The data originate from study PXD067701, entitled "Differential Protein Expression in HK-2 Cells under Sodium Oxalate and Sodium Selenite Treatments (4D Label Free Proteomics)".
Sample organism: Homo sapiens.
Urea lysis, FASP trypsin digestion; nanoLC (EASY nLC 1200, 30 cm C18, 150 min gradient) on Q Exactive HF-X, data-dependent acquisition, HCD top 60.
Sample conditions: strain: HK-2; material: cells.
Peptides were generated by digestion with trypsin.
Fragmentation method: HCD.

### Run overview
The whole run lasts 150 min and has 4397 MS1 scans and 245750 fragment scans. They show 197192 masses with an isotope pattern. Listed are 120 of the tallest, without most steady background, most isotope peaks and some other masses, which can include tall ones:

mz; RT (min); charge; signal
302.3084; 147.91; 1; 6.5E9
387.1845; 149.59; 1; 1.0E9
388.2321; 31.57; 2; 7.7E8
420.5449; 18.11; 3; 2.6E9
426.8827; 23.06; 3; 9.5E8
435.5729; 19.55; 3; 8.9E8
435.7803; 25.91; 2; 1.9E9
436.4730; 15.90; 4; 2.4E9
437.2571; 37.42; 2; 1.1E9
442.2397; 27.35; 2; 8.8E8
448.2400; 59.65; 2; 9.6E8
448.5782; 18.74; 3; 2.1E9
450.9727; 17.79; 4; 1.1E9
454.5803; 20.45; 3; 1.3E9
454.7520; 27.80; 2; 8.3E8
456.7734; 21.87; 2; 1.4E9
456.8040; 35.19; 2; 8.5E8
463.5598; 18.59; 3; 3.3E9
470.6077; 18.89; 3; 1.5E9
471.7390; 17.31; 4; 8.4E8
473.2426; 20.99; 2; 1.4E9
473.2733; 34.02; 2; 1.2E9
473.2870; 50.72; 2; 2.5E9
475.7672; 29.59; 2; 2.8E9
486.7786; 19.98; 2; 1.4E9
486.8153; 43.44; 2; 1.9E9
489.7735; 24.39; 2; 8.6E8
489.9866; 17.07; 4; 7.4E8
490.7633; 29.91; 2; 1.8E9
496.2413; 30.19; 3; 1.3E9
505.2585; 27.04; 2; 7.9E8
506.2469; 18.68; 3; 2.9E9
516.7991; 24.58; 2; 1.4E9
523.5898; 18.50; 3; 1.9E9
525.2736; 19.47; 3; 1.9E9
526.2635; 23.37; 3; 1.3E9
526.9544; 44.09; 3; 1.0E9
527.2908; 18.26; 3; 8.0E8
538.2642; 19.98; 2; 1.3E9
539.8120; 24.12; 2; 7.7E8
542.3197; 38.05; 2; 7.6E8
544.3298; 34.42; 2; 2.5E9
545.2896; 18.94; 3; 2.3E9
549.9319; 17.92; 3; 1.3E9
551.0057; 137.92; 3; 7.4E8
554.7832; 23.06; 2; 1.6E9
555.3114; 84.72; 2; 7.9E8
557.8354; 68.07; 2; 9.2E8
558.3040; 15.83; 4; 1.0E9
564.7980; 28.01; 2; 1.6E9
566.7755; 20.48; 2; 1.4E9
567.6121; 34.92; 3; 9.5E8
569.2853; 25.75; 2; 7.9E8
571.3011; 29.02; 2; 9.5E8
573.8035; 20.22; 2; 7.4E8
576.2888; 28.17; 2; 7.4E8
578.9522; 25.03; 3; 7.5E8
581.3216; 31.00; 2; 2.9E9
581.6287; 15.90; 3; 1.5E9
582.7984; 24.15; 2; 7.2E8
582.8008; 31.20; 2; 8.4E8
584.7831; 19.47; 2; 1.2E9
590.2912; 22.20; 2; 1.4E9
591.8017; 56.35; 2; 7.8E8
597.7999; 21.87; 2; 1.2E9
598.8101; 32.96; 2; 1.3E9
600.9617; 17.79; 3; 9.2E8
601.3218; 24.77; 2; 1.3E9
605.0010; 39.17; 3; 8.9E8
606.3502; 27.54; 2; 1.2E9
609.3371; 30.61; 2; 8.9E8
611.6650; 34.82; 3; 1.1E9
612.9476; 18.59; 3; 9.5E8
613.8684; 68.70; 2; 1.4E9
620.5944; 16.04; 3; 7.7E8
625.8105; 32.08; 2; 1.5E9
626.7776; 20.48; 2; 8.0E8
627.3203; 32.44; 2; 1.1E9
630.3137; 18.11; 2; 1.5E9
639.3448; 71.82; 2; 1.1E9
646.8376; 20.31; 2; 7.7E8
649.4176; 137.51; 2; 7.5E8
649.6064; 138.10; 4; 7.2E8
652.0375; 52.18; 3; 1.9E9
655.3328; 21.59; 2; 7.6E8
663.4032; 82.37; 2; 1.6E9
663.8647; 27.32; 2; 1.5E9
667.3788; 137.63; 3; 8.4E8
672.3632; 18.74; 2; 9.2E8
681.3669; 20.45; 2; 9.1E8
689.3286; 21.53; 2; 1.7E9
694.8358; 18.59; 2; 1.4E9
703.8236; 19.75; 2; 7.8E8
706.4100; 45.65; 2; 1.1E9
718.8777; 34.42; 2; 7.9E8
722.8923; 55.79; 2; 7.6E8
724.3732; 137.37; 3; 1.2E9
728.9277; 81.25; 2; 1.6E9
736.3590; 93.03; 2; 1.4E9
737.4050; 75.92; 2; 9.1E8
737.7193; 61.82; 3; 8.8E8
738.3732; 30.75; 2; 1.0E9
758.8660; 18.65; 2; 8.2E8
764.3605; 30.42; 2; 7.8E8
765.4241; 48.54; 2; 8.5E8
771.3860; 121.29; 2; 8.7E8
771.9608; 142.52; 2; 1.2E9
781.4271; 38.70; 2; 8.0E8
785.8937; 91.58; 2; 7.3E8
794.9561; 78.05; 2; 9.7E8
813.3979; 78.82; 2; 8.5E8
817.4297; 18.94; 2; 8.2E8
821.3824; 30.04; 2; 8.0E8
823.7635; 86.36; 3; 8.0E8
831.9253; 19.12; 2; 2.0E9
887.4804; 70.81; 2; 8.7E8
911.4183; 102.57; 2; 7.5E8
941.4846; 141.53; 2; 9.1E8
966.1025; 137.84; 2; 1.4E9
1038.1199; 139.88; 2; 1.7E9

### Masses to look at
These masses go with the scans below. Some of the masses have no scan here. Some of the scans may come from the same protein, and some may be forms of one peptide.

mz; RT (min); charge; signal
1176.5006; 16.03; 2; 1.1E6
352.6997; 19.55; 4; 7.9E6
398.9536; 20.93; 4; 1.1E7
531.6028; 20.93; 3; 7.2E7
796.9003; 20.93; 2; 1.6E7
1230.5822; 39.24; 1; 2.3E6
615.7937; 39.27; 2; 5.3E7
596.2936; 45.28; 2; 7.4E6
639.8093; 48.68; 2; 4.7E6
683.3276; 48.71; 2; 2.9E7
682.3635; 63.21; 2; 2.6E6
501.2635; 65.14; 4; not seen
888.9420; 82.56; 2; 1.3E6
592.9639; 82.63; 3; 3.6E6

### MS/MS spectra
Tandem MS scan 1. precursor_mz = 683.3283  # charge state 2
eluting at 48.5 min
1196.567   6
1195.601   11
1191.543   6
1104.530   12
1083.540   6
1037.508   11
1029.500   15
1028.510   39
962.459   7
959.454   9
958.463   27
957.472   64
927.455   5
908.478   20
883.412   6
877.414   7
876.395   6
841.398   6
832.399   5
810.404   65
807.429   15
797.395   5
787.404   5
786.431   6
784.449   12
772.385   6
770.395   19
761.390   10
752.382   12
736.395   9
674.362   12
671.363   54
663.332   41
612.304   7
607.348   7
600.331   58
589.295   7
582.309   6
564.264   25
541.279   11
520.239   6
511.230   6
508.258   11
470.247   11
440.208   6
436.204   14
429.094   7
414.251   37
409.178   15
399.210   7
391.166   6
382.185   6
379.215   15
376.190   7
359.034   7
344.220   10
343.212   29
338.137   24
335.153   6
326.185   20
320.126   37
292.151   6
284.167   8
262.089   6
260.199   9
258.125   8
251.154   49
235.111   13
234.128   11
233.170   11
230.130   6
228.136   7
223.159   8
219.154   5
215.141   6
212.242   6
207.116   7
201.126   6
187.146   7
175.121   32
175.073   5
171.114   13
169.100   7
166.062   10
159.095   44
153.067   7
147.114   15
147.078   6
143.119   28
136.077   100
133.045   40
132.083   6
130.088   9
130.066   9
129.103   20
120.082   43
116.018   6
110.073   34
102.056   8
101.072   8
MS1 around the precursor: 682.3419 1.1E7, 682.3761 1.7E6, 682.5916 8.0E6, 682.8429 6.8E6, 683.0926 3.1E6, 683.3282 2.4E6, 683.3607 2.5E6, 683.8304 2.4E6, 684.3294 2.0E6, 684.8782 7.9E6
Top hit: SSYAFFVQTC[Carbamidomethyl]R
Match probability: 99%
Protein: High mobility group protein B1 (HMGB1, P09429) (or a close relative)
Matched peaks: 175.121 = y1+; 335.153 = y2+; 436.204 = y3+; 564.264 = y4+; 663.332 = y5+; 810.404 = y6+; 957.472 = y7+; 1028.510 = y8+; 175.073 = b2+; 338.137 = b3+; 409.178 = b4+; 1191.543 = b10+; 320.126 = b3-H2O+; 391.166 = b4-H2O+; 147.078 = a2+; 101.072 = imm Q; 120.082 = imm F; 133.045 = imm C(cam); 136.077 = imm Y

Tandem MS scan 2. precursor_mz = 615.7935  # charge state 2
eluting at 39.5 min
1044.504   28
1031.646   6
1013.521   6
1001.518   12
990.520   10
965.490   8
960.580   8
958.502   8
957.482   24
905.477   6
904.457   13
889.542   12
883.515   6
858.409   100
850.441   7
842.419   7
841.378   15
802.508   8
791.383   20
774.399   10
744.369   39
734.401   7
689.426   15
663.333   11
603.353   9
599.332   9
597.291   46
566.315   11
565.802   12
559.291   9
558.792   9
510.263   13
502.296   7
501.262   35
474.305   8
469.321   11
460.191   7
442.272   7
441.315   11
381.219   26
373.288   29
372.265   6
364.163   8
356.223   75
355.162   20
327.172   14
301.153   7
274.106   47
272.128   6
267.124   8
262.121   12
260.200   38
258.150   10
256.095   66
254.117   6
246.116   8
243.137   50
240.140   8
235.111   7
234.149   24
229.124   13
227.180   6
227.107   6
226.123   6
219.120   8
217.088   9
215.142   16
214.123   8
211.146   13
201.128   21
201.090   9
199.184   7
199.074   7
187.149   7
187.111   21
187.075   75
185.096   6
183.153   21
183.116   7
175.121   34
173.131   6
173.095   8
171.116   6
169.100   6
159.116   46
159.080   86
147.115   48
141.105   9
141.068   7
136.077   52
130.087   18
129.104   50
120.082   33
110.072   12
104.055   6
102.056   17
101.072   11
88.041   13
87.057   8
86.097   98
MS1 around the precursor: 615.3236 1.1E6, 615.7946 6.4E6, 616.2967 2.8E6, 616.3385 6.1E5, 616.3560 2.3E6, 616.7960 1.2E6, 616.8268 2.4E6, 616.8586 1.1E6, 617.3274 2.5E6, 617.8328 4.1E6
Top hit: DASVNFSEFSK
Match probability: 99%
Protein: High mobility group protein B1 (HMGB1, P09429)
Matched peaks: 147.115 = y1+; 234.149 = y2+; 381.219 = y3+; 510.263 = y4+; 597.291 = y5+; 744.369 = y6+; 858.409 = y7+; 957.482 = y8+; 1044.504 = y9+; 187.075 = b2+; 274.106 = b3+; 129.104 = y1-H2O+; 130.087 = y1-NH3+; 841.378 = y7-NH3+; 256.095 = b3-H2O+; 355.162 = b4-H2O+; 88.041 = a1+; 159.080 = a2+; 246.116 = a3+; 240.140 = ASV-H2O internal; 258.150 = ASV internal; 301.153 = SVN internal; 87.057 = imm N; 102.056 = imm E; 120.082 = imm F

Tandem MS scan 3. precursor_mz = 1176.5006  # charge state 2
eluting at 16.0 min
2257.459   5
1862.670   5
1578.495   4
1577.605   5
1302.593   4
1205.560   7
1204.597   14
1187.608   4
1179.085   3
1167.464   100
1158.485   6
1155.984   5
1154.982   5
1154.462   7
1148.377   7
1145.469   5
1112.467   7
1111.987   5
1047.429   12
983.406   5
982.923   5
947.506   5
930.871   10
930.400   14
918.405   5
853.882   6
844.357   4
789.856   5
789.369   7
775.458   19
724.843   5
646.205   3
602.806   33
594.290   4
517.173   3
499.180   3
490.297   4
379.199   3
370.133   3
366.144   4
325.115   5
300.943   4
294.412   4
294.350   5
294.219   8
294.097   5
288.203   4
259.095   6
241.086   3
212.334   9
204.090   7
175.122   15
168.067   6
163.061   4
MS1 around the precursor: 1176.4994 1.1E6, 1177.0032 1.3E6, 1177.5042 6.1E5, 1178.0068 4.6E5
Top hit: EEEEEEEEDQEGDRETTIR
Match probability: 99%
Protein: Periodic tryptophan protein 2 homolog (PWP2, Q15269)
Matched peaks: 175.122 = y1+; 288.203 = y2+; 490.297 = y4+; 775.458 = y6+; 947.506 = y8+; 1204.597 = y10+; 602.806 = y10++; 724.843 = y12++; 789.369 = y13++; 853.882 = y14++; 918.405 = y15++; 982.923 = y16++; 1047.429 = y17++; 1111.987 = y18++; 259.095 = b2+; 517.173 = b4+; 1148.377 = b9+; 1862.670 = b15+; 594.290 = y10-NH3++; 1302.593 = y11-NH3+; 241.086 = b2-H2O+; 370.133 = b3-H2O+; 499.180 = b4-H2O+; 1167.464 = prec-H2O++

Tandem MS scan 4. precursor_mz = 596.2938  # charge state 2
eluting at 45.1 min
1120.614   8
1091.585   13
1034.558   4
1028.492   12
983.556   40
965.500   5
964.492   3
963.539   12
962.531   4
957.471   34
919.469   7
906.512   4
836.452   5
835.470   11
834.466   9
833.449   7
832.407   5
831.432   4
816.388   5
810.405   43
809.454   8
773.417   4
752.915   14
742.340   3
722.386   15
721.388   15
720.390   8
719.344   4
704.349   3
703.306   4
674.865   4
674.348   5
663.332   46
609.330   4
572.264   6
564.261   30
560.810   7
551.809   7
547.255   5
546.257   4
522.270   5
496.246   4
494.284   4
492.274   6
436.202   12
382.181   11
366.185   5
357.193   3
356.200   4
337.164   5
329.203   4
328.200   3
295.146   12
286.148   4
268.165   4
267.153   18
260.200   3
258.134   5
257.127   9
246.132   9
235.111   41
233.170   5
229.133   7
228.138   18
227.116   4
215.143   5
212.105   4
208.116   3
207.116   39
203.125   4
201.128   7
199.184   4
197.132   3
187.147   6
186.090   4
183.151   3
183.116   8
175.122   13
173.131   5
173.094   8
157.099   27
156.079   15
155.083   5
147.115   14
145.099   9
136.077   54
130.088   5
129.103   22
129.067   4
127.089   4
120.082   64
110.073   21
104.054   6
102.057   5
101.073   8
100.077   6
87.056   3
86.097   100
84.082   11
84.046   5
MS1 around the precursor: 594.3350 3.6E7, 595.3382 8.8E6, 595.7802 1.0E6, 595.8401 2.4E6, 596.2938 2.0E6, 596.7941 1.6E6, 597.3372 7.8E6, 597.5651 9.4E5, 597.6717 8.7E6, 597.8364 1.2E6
Compared with scan 1, this peptide measures about 174.07 Da lighter. Recurring here: scan 1's y1+, y3+, y4+, y5+, y6+ and y7+. Shifted by that mass: that scan's b4+ to 235.111 (b2+ here).
Top hit: YAFFVQTC[Carbamidomethyl]R
Match probability: 99%
Protein: High mobility group protein B1 (HMGB1, P09429) (or a close relative)
Matched peaks: 175.122 = y1+; 436.202 = y3+; 564.261 = y4+; 663.332 = y5+; 810.405 = y6+; 957.471 = y7+; 235.111 = b2+; 382.181 = b3+; 546.257 = y4-H2O+; 207.116 = a2+; 366.185 = AFF internal; 84.046 = imm Q-NH3; 101.073 = imm Q; 120.082 = imm F; 136.077 = imm Y

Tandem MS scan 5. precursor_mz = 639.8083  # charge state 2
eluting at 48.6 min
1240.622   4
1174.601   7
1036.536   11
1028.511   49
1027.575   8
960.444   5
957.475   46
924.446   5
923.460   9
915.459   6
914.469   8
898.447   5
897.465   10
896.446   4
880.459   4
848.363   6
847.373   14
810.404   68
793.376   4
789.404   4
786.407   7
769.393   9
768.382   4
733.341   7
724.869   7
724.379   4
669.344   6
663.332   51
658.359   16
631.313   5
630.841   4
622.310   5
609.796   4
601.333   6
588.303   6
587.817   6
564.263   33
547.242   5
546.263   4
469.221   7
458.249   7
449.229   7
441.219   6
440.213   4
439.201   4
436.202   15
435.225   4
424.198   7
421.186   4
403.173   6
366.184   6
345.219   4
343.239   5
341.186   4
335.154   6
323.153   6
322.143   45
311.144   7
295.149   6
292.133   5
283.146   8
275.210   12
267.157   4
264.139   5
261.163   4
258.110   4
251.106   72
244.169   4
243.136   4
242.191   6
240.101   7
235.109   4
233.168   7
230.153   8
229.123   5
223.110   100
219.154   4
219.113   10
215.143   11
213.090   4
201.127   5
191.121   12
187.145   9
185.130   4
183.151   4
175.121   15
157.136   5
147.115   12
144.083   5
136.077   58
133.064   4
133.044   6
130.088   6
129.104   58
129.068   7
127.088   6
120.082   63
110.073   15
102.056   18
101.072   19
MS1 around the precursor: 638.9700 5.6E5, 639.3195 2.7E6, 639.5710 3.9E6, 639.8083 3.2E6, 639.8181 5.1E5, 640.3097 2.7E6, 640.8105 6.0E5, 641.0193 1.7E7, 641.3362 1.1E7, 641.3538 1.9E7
Relative to scan 4, this peptide measures about 87.03 Da heavier. The peaks in common include that scan's y1+, y3+, y4+, y5+, y6+ and y7+. Shifted by that mass: that scan's b2+ to 322.143 (b3+ here).
Top hit: SYAFFVQTC[Carbamidomethyl]R
Match probability: 99%
Protein: High mobility group protein B1 (HMGB1, P09429) (or a close relative)
Matched peaks: 175.121 = y1+; 335.154 = y2+; 436.202 = y3+; 564.263 = y4+; 663.332 = y5+; 810.404 = y6+; 957.475 = y7+; 1028.511 = y8+; 251.106 = b2+; 322.143 = b3+; 793.376 = y6-NH3+; 223.110 = a2+; 235.109 = YA internal; 295.149 = FF internal; 366.184 = AFF internal; 101.072 = imm Q; 120.082 = imm F; 133.044 = imm C(cam); 136.077 = imm Y

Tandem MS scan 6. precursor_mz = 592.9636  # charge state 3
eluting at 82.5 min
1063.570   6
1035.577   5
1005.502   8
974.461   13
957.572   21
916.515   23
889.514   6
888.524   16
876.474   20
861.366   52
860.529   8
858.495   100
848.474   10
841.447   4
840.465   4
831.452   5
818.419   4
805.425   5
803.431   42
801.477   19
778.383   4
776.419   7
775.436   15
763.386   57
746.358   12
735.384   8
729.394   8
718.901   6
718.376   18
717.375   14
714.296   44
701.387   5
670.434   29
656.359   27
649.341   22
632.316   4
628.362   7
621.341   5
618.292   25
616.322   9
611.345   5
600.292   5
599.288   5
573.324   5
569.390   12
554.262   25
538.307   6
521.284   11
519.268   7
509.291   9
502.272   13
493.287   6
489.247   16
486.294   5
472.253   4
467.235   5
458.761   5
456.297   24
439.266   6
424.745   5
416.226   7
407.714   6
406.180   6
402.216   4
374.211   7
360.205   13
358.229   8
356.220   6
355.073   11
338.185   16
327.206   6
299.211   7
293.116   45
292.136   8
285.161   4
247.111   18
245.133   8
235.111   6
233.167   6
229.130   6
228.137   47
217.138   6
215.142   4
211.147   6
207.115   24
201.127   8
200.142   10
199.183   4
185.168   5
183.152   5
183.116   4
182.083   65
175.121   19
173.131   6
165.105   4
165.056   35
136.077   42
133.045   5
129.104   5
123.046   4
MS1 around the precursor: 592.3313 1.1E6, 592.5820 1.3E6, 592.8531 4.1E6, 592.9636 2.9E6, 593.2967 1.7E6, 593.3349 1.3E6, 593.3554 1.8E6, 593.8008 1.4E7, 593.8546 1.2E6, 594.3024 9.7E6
Top hit: RPPSAFFLFC[Carbamidomethyl]SEYR
Match probability: 99%
Protein: High mobility group protein B1 (HMGB1, P09429)
Matched peaks: 175.121 = y1+; 338.185 = y2+; 467.235 = y3+; 554.262 = y4+; 714.296 = y5+; 861.366 = y6+; 974.461 = y7+; 509.291 = b5+; 656.359 = b6+; 803.431 = b7+; 402.216 = b7++; 916.515 = b8+; 458.761 = b8++; 628.362 = a6+; 775.436 = a7+; 888.524 = a8+; 133.045 = imm C(cam); 136.077 = imm Y

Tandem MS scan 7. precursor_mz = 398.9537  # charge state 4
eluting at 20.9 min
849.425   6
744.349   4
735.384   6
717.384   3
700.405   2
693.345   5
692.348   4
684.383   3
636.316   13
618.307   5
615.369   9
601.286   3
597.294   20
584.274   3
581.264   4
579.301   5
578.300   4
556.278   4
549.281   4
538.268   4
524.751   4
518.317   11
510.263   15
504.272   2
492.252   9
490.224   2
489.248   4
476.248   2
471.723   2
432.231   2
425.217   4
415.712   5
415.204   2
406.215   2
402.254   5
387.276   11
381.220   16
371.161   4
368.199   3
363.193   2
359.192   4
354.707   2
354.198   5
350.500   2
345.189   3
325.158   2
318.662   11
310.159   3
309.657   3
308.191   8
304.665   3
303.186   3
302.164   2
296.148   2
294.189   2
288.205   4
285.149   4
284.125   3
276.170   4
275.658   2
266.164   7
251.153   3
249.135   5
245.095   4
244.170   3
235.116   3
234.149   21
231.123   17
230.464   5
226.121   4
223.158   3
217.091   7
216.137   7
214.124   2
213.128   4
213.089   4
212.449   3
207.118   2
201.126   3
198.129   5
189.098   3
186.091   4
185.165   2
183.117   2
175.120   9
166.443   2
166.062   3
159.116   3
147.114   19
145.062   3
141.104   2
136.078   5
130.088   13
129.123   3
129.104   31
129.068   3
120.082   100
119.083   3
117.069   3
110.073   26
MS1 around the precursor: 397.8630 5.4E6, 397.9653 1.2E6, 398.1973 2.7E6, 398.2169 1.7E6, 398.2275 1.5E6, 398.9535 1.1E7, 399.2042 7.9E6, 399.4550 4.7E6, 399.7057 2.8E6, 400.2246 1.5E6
Compared with scan 2, the neutral mass is about 362.21 Da heavier. The peaks in common include scan 2's y1+, y2+, y3+, y4+ and y5+. Shifted by that mass: that scan's b2+ to 549.281 (b5+ here), b3+ to 636.316 (b6+ here).
Top hit: KHPDASVNFSEFSK
Match probability: 99%
Protein: High mobility group protein B1 (HMGB1, P09429)
Matched peaks: 147.114 = y1+; 234.149 = y2+; 381.220 = y3+; 510.263 = y4+; 597.294 = y5+; 744.349 = y6+; 266.164 = b2+; 549.281 = b5+; 636.316 = b6+; 318.662 = b6++; 735.384 = b7+; 368.199 = b7++; 849.425 = b8+; 425.217 = b8++; 129.104 = y1-H2O+; 130.088 = y1-NH3+; 216.137 = y2-H2O+; 492.252 = y4-H2O+; 249.135 = b2-NH3+; 618.307 = b6-H2O+; 309.657 = b6-H2O++; 717.384 = b7-H2O+; 359.192 = b7-H2O++; 213.089 = PD internal; 284.125 = PDA internal; 371.161 = PDAS internal; 584.274 = PDASVN internal; 110.073 = imm H; 120.082 = imm F

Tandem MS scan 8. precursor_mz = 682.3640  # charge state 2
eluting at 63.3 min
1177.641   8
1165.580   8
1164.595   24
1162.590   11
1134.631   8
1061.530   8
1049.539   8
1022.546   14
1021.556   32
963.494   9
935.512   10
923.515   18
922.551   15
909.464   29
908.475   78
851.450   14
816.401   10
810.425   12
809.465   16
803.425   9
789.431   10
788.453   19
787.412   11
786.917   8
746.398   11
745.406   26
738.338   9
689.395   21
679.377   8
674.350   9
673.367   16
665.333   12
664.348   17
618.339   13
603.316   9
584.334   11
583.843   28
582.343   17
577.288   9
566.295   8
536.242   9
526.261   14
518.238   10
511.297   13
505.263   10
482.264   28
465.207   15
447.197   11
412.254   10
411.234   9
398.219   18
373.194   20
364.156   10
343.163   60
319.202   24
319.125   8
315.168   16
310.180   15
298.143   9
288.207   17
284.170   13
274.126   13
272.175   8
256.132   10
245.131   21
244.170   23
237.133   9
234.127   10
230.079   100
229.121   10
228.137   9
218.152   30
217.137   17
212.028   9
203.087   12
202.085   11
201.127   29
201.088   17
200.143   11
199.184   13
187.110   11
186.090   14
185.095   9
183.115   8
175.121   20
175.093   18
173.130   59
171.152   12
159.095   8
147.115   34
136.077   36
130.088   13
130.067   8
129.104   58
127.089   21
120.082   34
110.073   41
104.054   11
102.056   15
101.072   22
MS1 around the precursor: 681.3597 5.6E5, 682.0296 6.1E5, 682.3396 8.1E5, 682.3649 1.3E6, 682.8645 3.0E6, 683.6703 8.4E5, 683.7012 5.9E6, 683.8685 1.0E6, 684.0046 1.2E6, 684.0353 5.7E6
Top hit: DNLIYYALGGHK
Match probability: 99%
Protein: Periodic tryptophan protein 2 homolog (PWP2, Q15269)
Matched peaks: 147.115 = y1+; 284.170 = y2+; 398.219 = y4+; 511.297 = y5+; 582.343 = y6+; 745.406 = y7+; 908.475 = y8+; 1021.556 = y9+; 1134.631 = y10+; 230.079 = b2+; 343.163 = b3+; 129.104 = y1-H2O+; 130.088 = y1-NH3+; 202.085 = a2+; 315.168 = a3+; 673.367 = prec-H2O++; 228.137 = LGG internal; 110.073 = imm H; 136.077 = imm Y

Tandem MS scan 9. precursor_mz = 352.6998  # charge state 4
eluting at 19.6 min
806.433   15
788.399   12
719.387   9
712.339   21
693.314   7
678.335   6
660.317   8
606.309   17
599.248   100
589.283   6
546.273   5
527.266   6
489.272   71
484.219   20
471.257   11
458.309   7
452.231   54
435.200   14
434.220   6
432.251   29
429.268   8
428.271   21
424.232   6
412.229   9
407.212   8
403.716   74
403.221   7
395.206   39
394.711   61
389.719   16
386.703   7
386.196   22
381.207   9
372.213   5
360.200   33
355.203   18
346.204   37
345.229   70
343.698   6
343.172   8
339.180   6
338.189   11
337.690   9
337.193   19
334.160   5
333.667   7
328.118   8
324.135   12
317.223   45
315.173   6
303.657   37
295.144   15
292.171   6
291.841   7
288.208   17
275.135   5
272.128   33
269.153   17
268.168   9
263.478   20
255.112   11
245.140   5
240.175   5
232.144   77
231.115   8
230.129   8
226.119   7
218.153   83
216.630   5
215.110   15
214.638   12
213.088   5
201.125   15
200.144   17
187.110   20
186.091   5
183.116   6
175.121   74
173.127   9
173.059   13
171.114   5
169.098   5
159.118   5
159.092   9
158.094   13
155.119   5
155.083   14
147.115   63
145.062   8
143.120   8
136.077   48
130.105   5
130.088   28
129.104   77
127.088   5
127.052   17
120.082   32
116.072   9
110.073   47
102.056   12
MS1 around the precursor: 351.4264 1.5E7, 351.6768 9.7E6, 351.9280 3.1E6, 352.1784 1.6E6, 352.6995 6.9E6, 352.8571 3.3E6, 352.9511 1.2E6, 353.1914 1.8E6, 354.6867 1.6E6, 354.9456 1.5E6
Top hit: KGEHPGLSIGDVAK
Match probability: 99%
Protein: High mobility group protein B1 (HMGB1, P09429) (or a close relative)
Matched peaks: 147.115 = y1+; 218.153 = y2+; 317.223 = y3+; 432.251 = y4+; 216.630 = y4++; 489.272 = y5+; 245.140 = y5++; 315.173 = b3+; 452.231 = b4+; 606.309 = b6+; 303.657 = b6++; 719.387 = b7+; 360.200 = b7++; 806.433 = b8+; 403.716 = b8++; 129.104 = y1-H2O+; 130.088 = y1-NH3+; 200.144 = y2-H2O+; 201.125 = y2-NH3+; 471.257 = y5-H2O+; 169.098 = b2-NH3+; 434.220 = b4-H2O+; 435.200 = b4-NH3+; 589.283 = b6-NH3+; 295.144 = b6-NH3++; 394.711 = b8-H2O++; 395.206 = b8-NH3++; 424.232 = a4+; 268.168 = PGL internal; 272.128 = GDV internal; 324.135 = GEH internal; 355.203 = PGLS internal; 102.056 = imm E; 110.073 = imm H

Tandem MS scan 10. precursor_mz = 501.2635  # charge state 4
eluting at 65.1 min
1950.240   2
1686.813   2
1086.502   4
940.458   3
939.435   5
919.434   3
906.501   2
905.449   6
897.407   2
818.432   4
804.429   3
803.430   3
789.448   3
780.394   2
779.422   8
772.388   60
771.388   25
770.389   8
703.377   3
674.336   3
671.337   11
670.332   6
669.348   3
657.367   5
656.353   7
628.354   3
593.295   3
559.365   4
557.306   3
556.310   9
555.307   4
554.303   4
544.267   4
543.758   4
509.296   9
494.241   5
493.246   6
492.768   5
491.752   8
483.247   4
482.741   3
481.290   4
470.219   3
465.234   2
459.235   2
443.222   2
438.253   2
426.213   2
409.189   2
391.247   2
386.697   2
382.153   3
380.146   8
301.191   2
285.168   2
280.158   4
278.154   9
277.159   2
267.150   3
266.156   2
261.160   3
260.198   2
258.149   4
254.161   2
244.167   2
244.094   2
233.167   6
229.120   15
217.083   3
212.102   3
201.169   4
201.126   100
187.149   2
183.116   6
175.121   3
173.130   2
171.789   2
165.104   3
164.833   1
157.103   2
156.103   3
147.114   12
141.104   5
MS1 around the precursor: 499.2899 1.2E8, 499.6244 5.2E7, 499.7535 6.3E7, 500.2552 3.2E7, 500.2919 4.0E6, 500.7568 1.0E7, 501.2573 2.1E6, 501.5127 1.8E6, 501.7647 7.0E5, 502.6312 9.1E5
Relative to scan 6, the neutral mass is about 225.16 Da heavier. Shared peaks include scan 6's b6+ and b7+. Shifted by that mass: that scan's y5+ to 939.435 (y7+ here), y6+ to 1086.502 (y8+ here).
Top hit: RPPSAFFLFC[Carbamidomethyl]SEYRPK
Match probability: 90%
Protein: High mobility group protein B1 (HMGB1, P09429)
Matched peaks: 147.114 = y1+; 244.167 = y2+; 939.435 = y7+; 470.219 = y7++; 1086.502 = y8+; 543.758 = y8++; 254.161 = b2+; 438.253 = b4+; 656.353 = b6+; 803.430 = b7+; 919.434 = b15-H2O++

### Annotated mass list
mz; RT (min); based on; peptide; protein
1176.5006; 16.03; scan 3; EEEEEEEEDQEGDRETTIR; PWP2
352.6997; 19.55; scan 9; KGEHPGLSIGDVAK; HMGB1 (or a close relative)
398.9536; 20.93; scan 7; KHPDASVNFSEFSK; HMGB1
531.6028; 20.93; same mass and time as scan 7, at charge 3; KHPDASVNFSEFSK; HMGB1
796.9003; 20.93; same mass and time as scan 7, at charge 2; KHPDASVNFSEFSK; HMGB1
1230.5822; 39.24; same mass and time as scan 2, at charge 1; DASVNFSEFSK; HMGB1
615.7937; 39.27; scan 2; DASVNFSEFSK; HMGB1
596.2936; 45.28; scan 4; YAFFVQTC[Carbamidomethyl]R; HMGB1 (or a close relative)
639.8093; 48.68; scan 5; SYAFFVQTC[Carbamidomethyl]R; HMGB1 (or a close relative)
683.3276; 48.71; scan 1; SSYAFFVQTC[Carbamidomethyl]R; HMGB1 (or a close relative)
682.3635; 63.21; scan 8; DNLIYYALGGHK; PWP2
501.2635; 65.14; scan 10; RPPSAFFLFC[Carbamidomethyl]SEYRPK; HMGB1
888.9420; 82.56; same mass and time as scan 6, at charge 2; RPPSAFFLFC[Carbamidomethyl]SEYR; HMGB1
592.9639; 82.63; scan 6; RPPSAFFLFC[Carbamidomethyl]SEYR; HMGB1

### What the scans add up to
- Scans 1, 2, 4, 5, 6, 7, 9 and 10: 8 peptides of High mobility group protein B1 (HMGB1, P09429). These scans cover residues 14-24, 30-43, 97-112 and 114-127 of its 215 residues. 4 of the peptides could also come from a close relative.
- Scans 3 and 8: 2 peptides of Periodic tryptophan protein 2 homolog (PWP2, Q15269). These scans cover residues 177-188 and 240-258 of its 919 residues.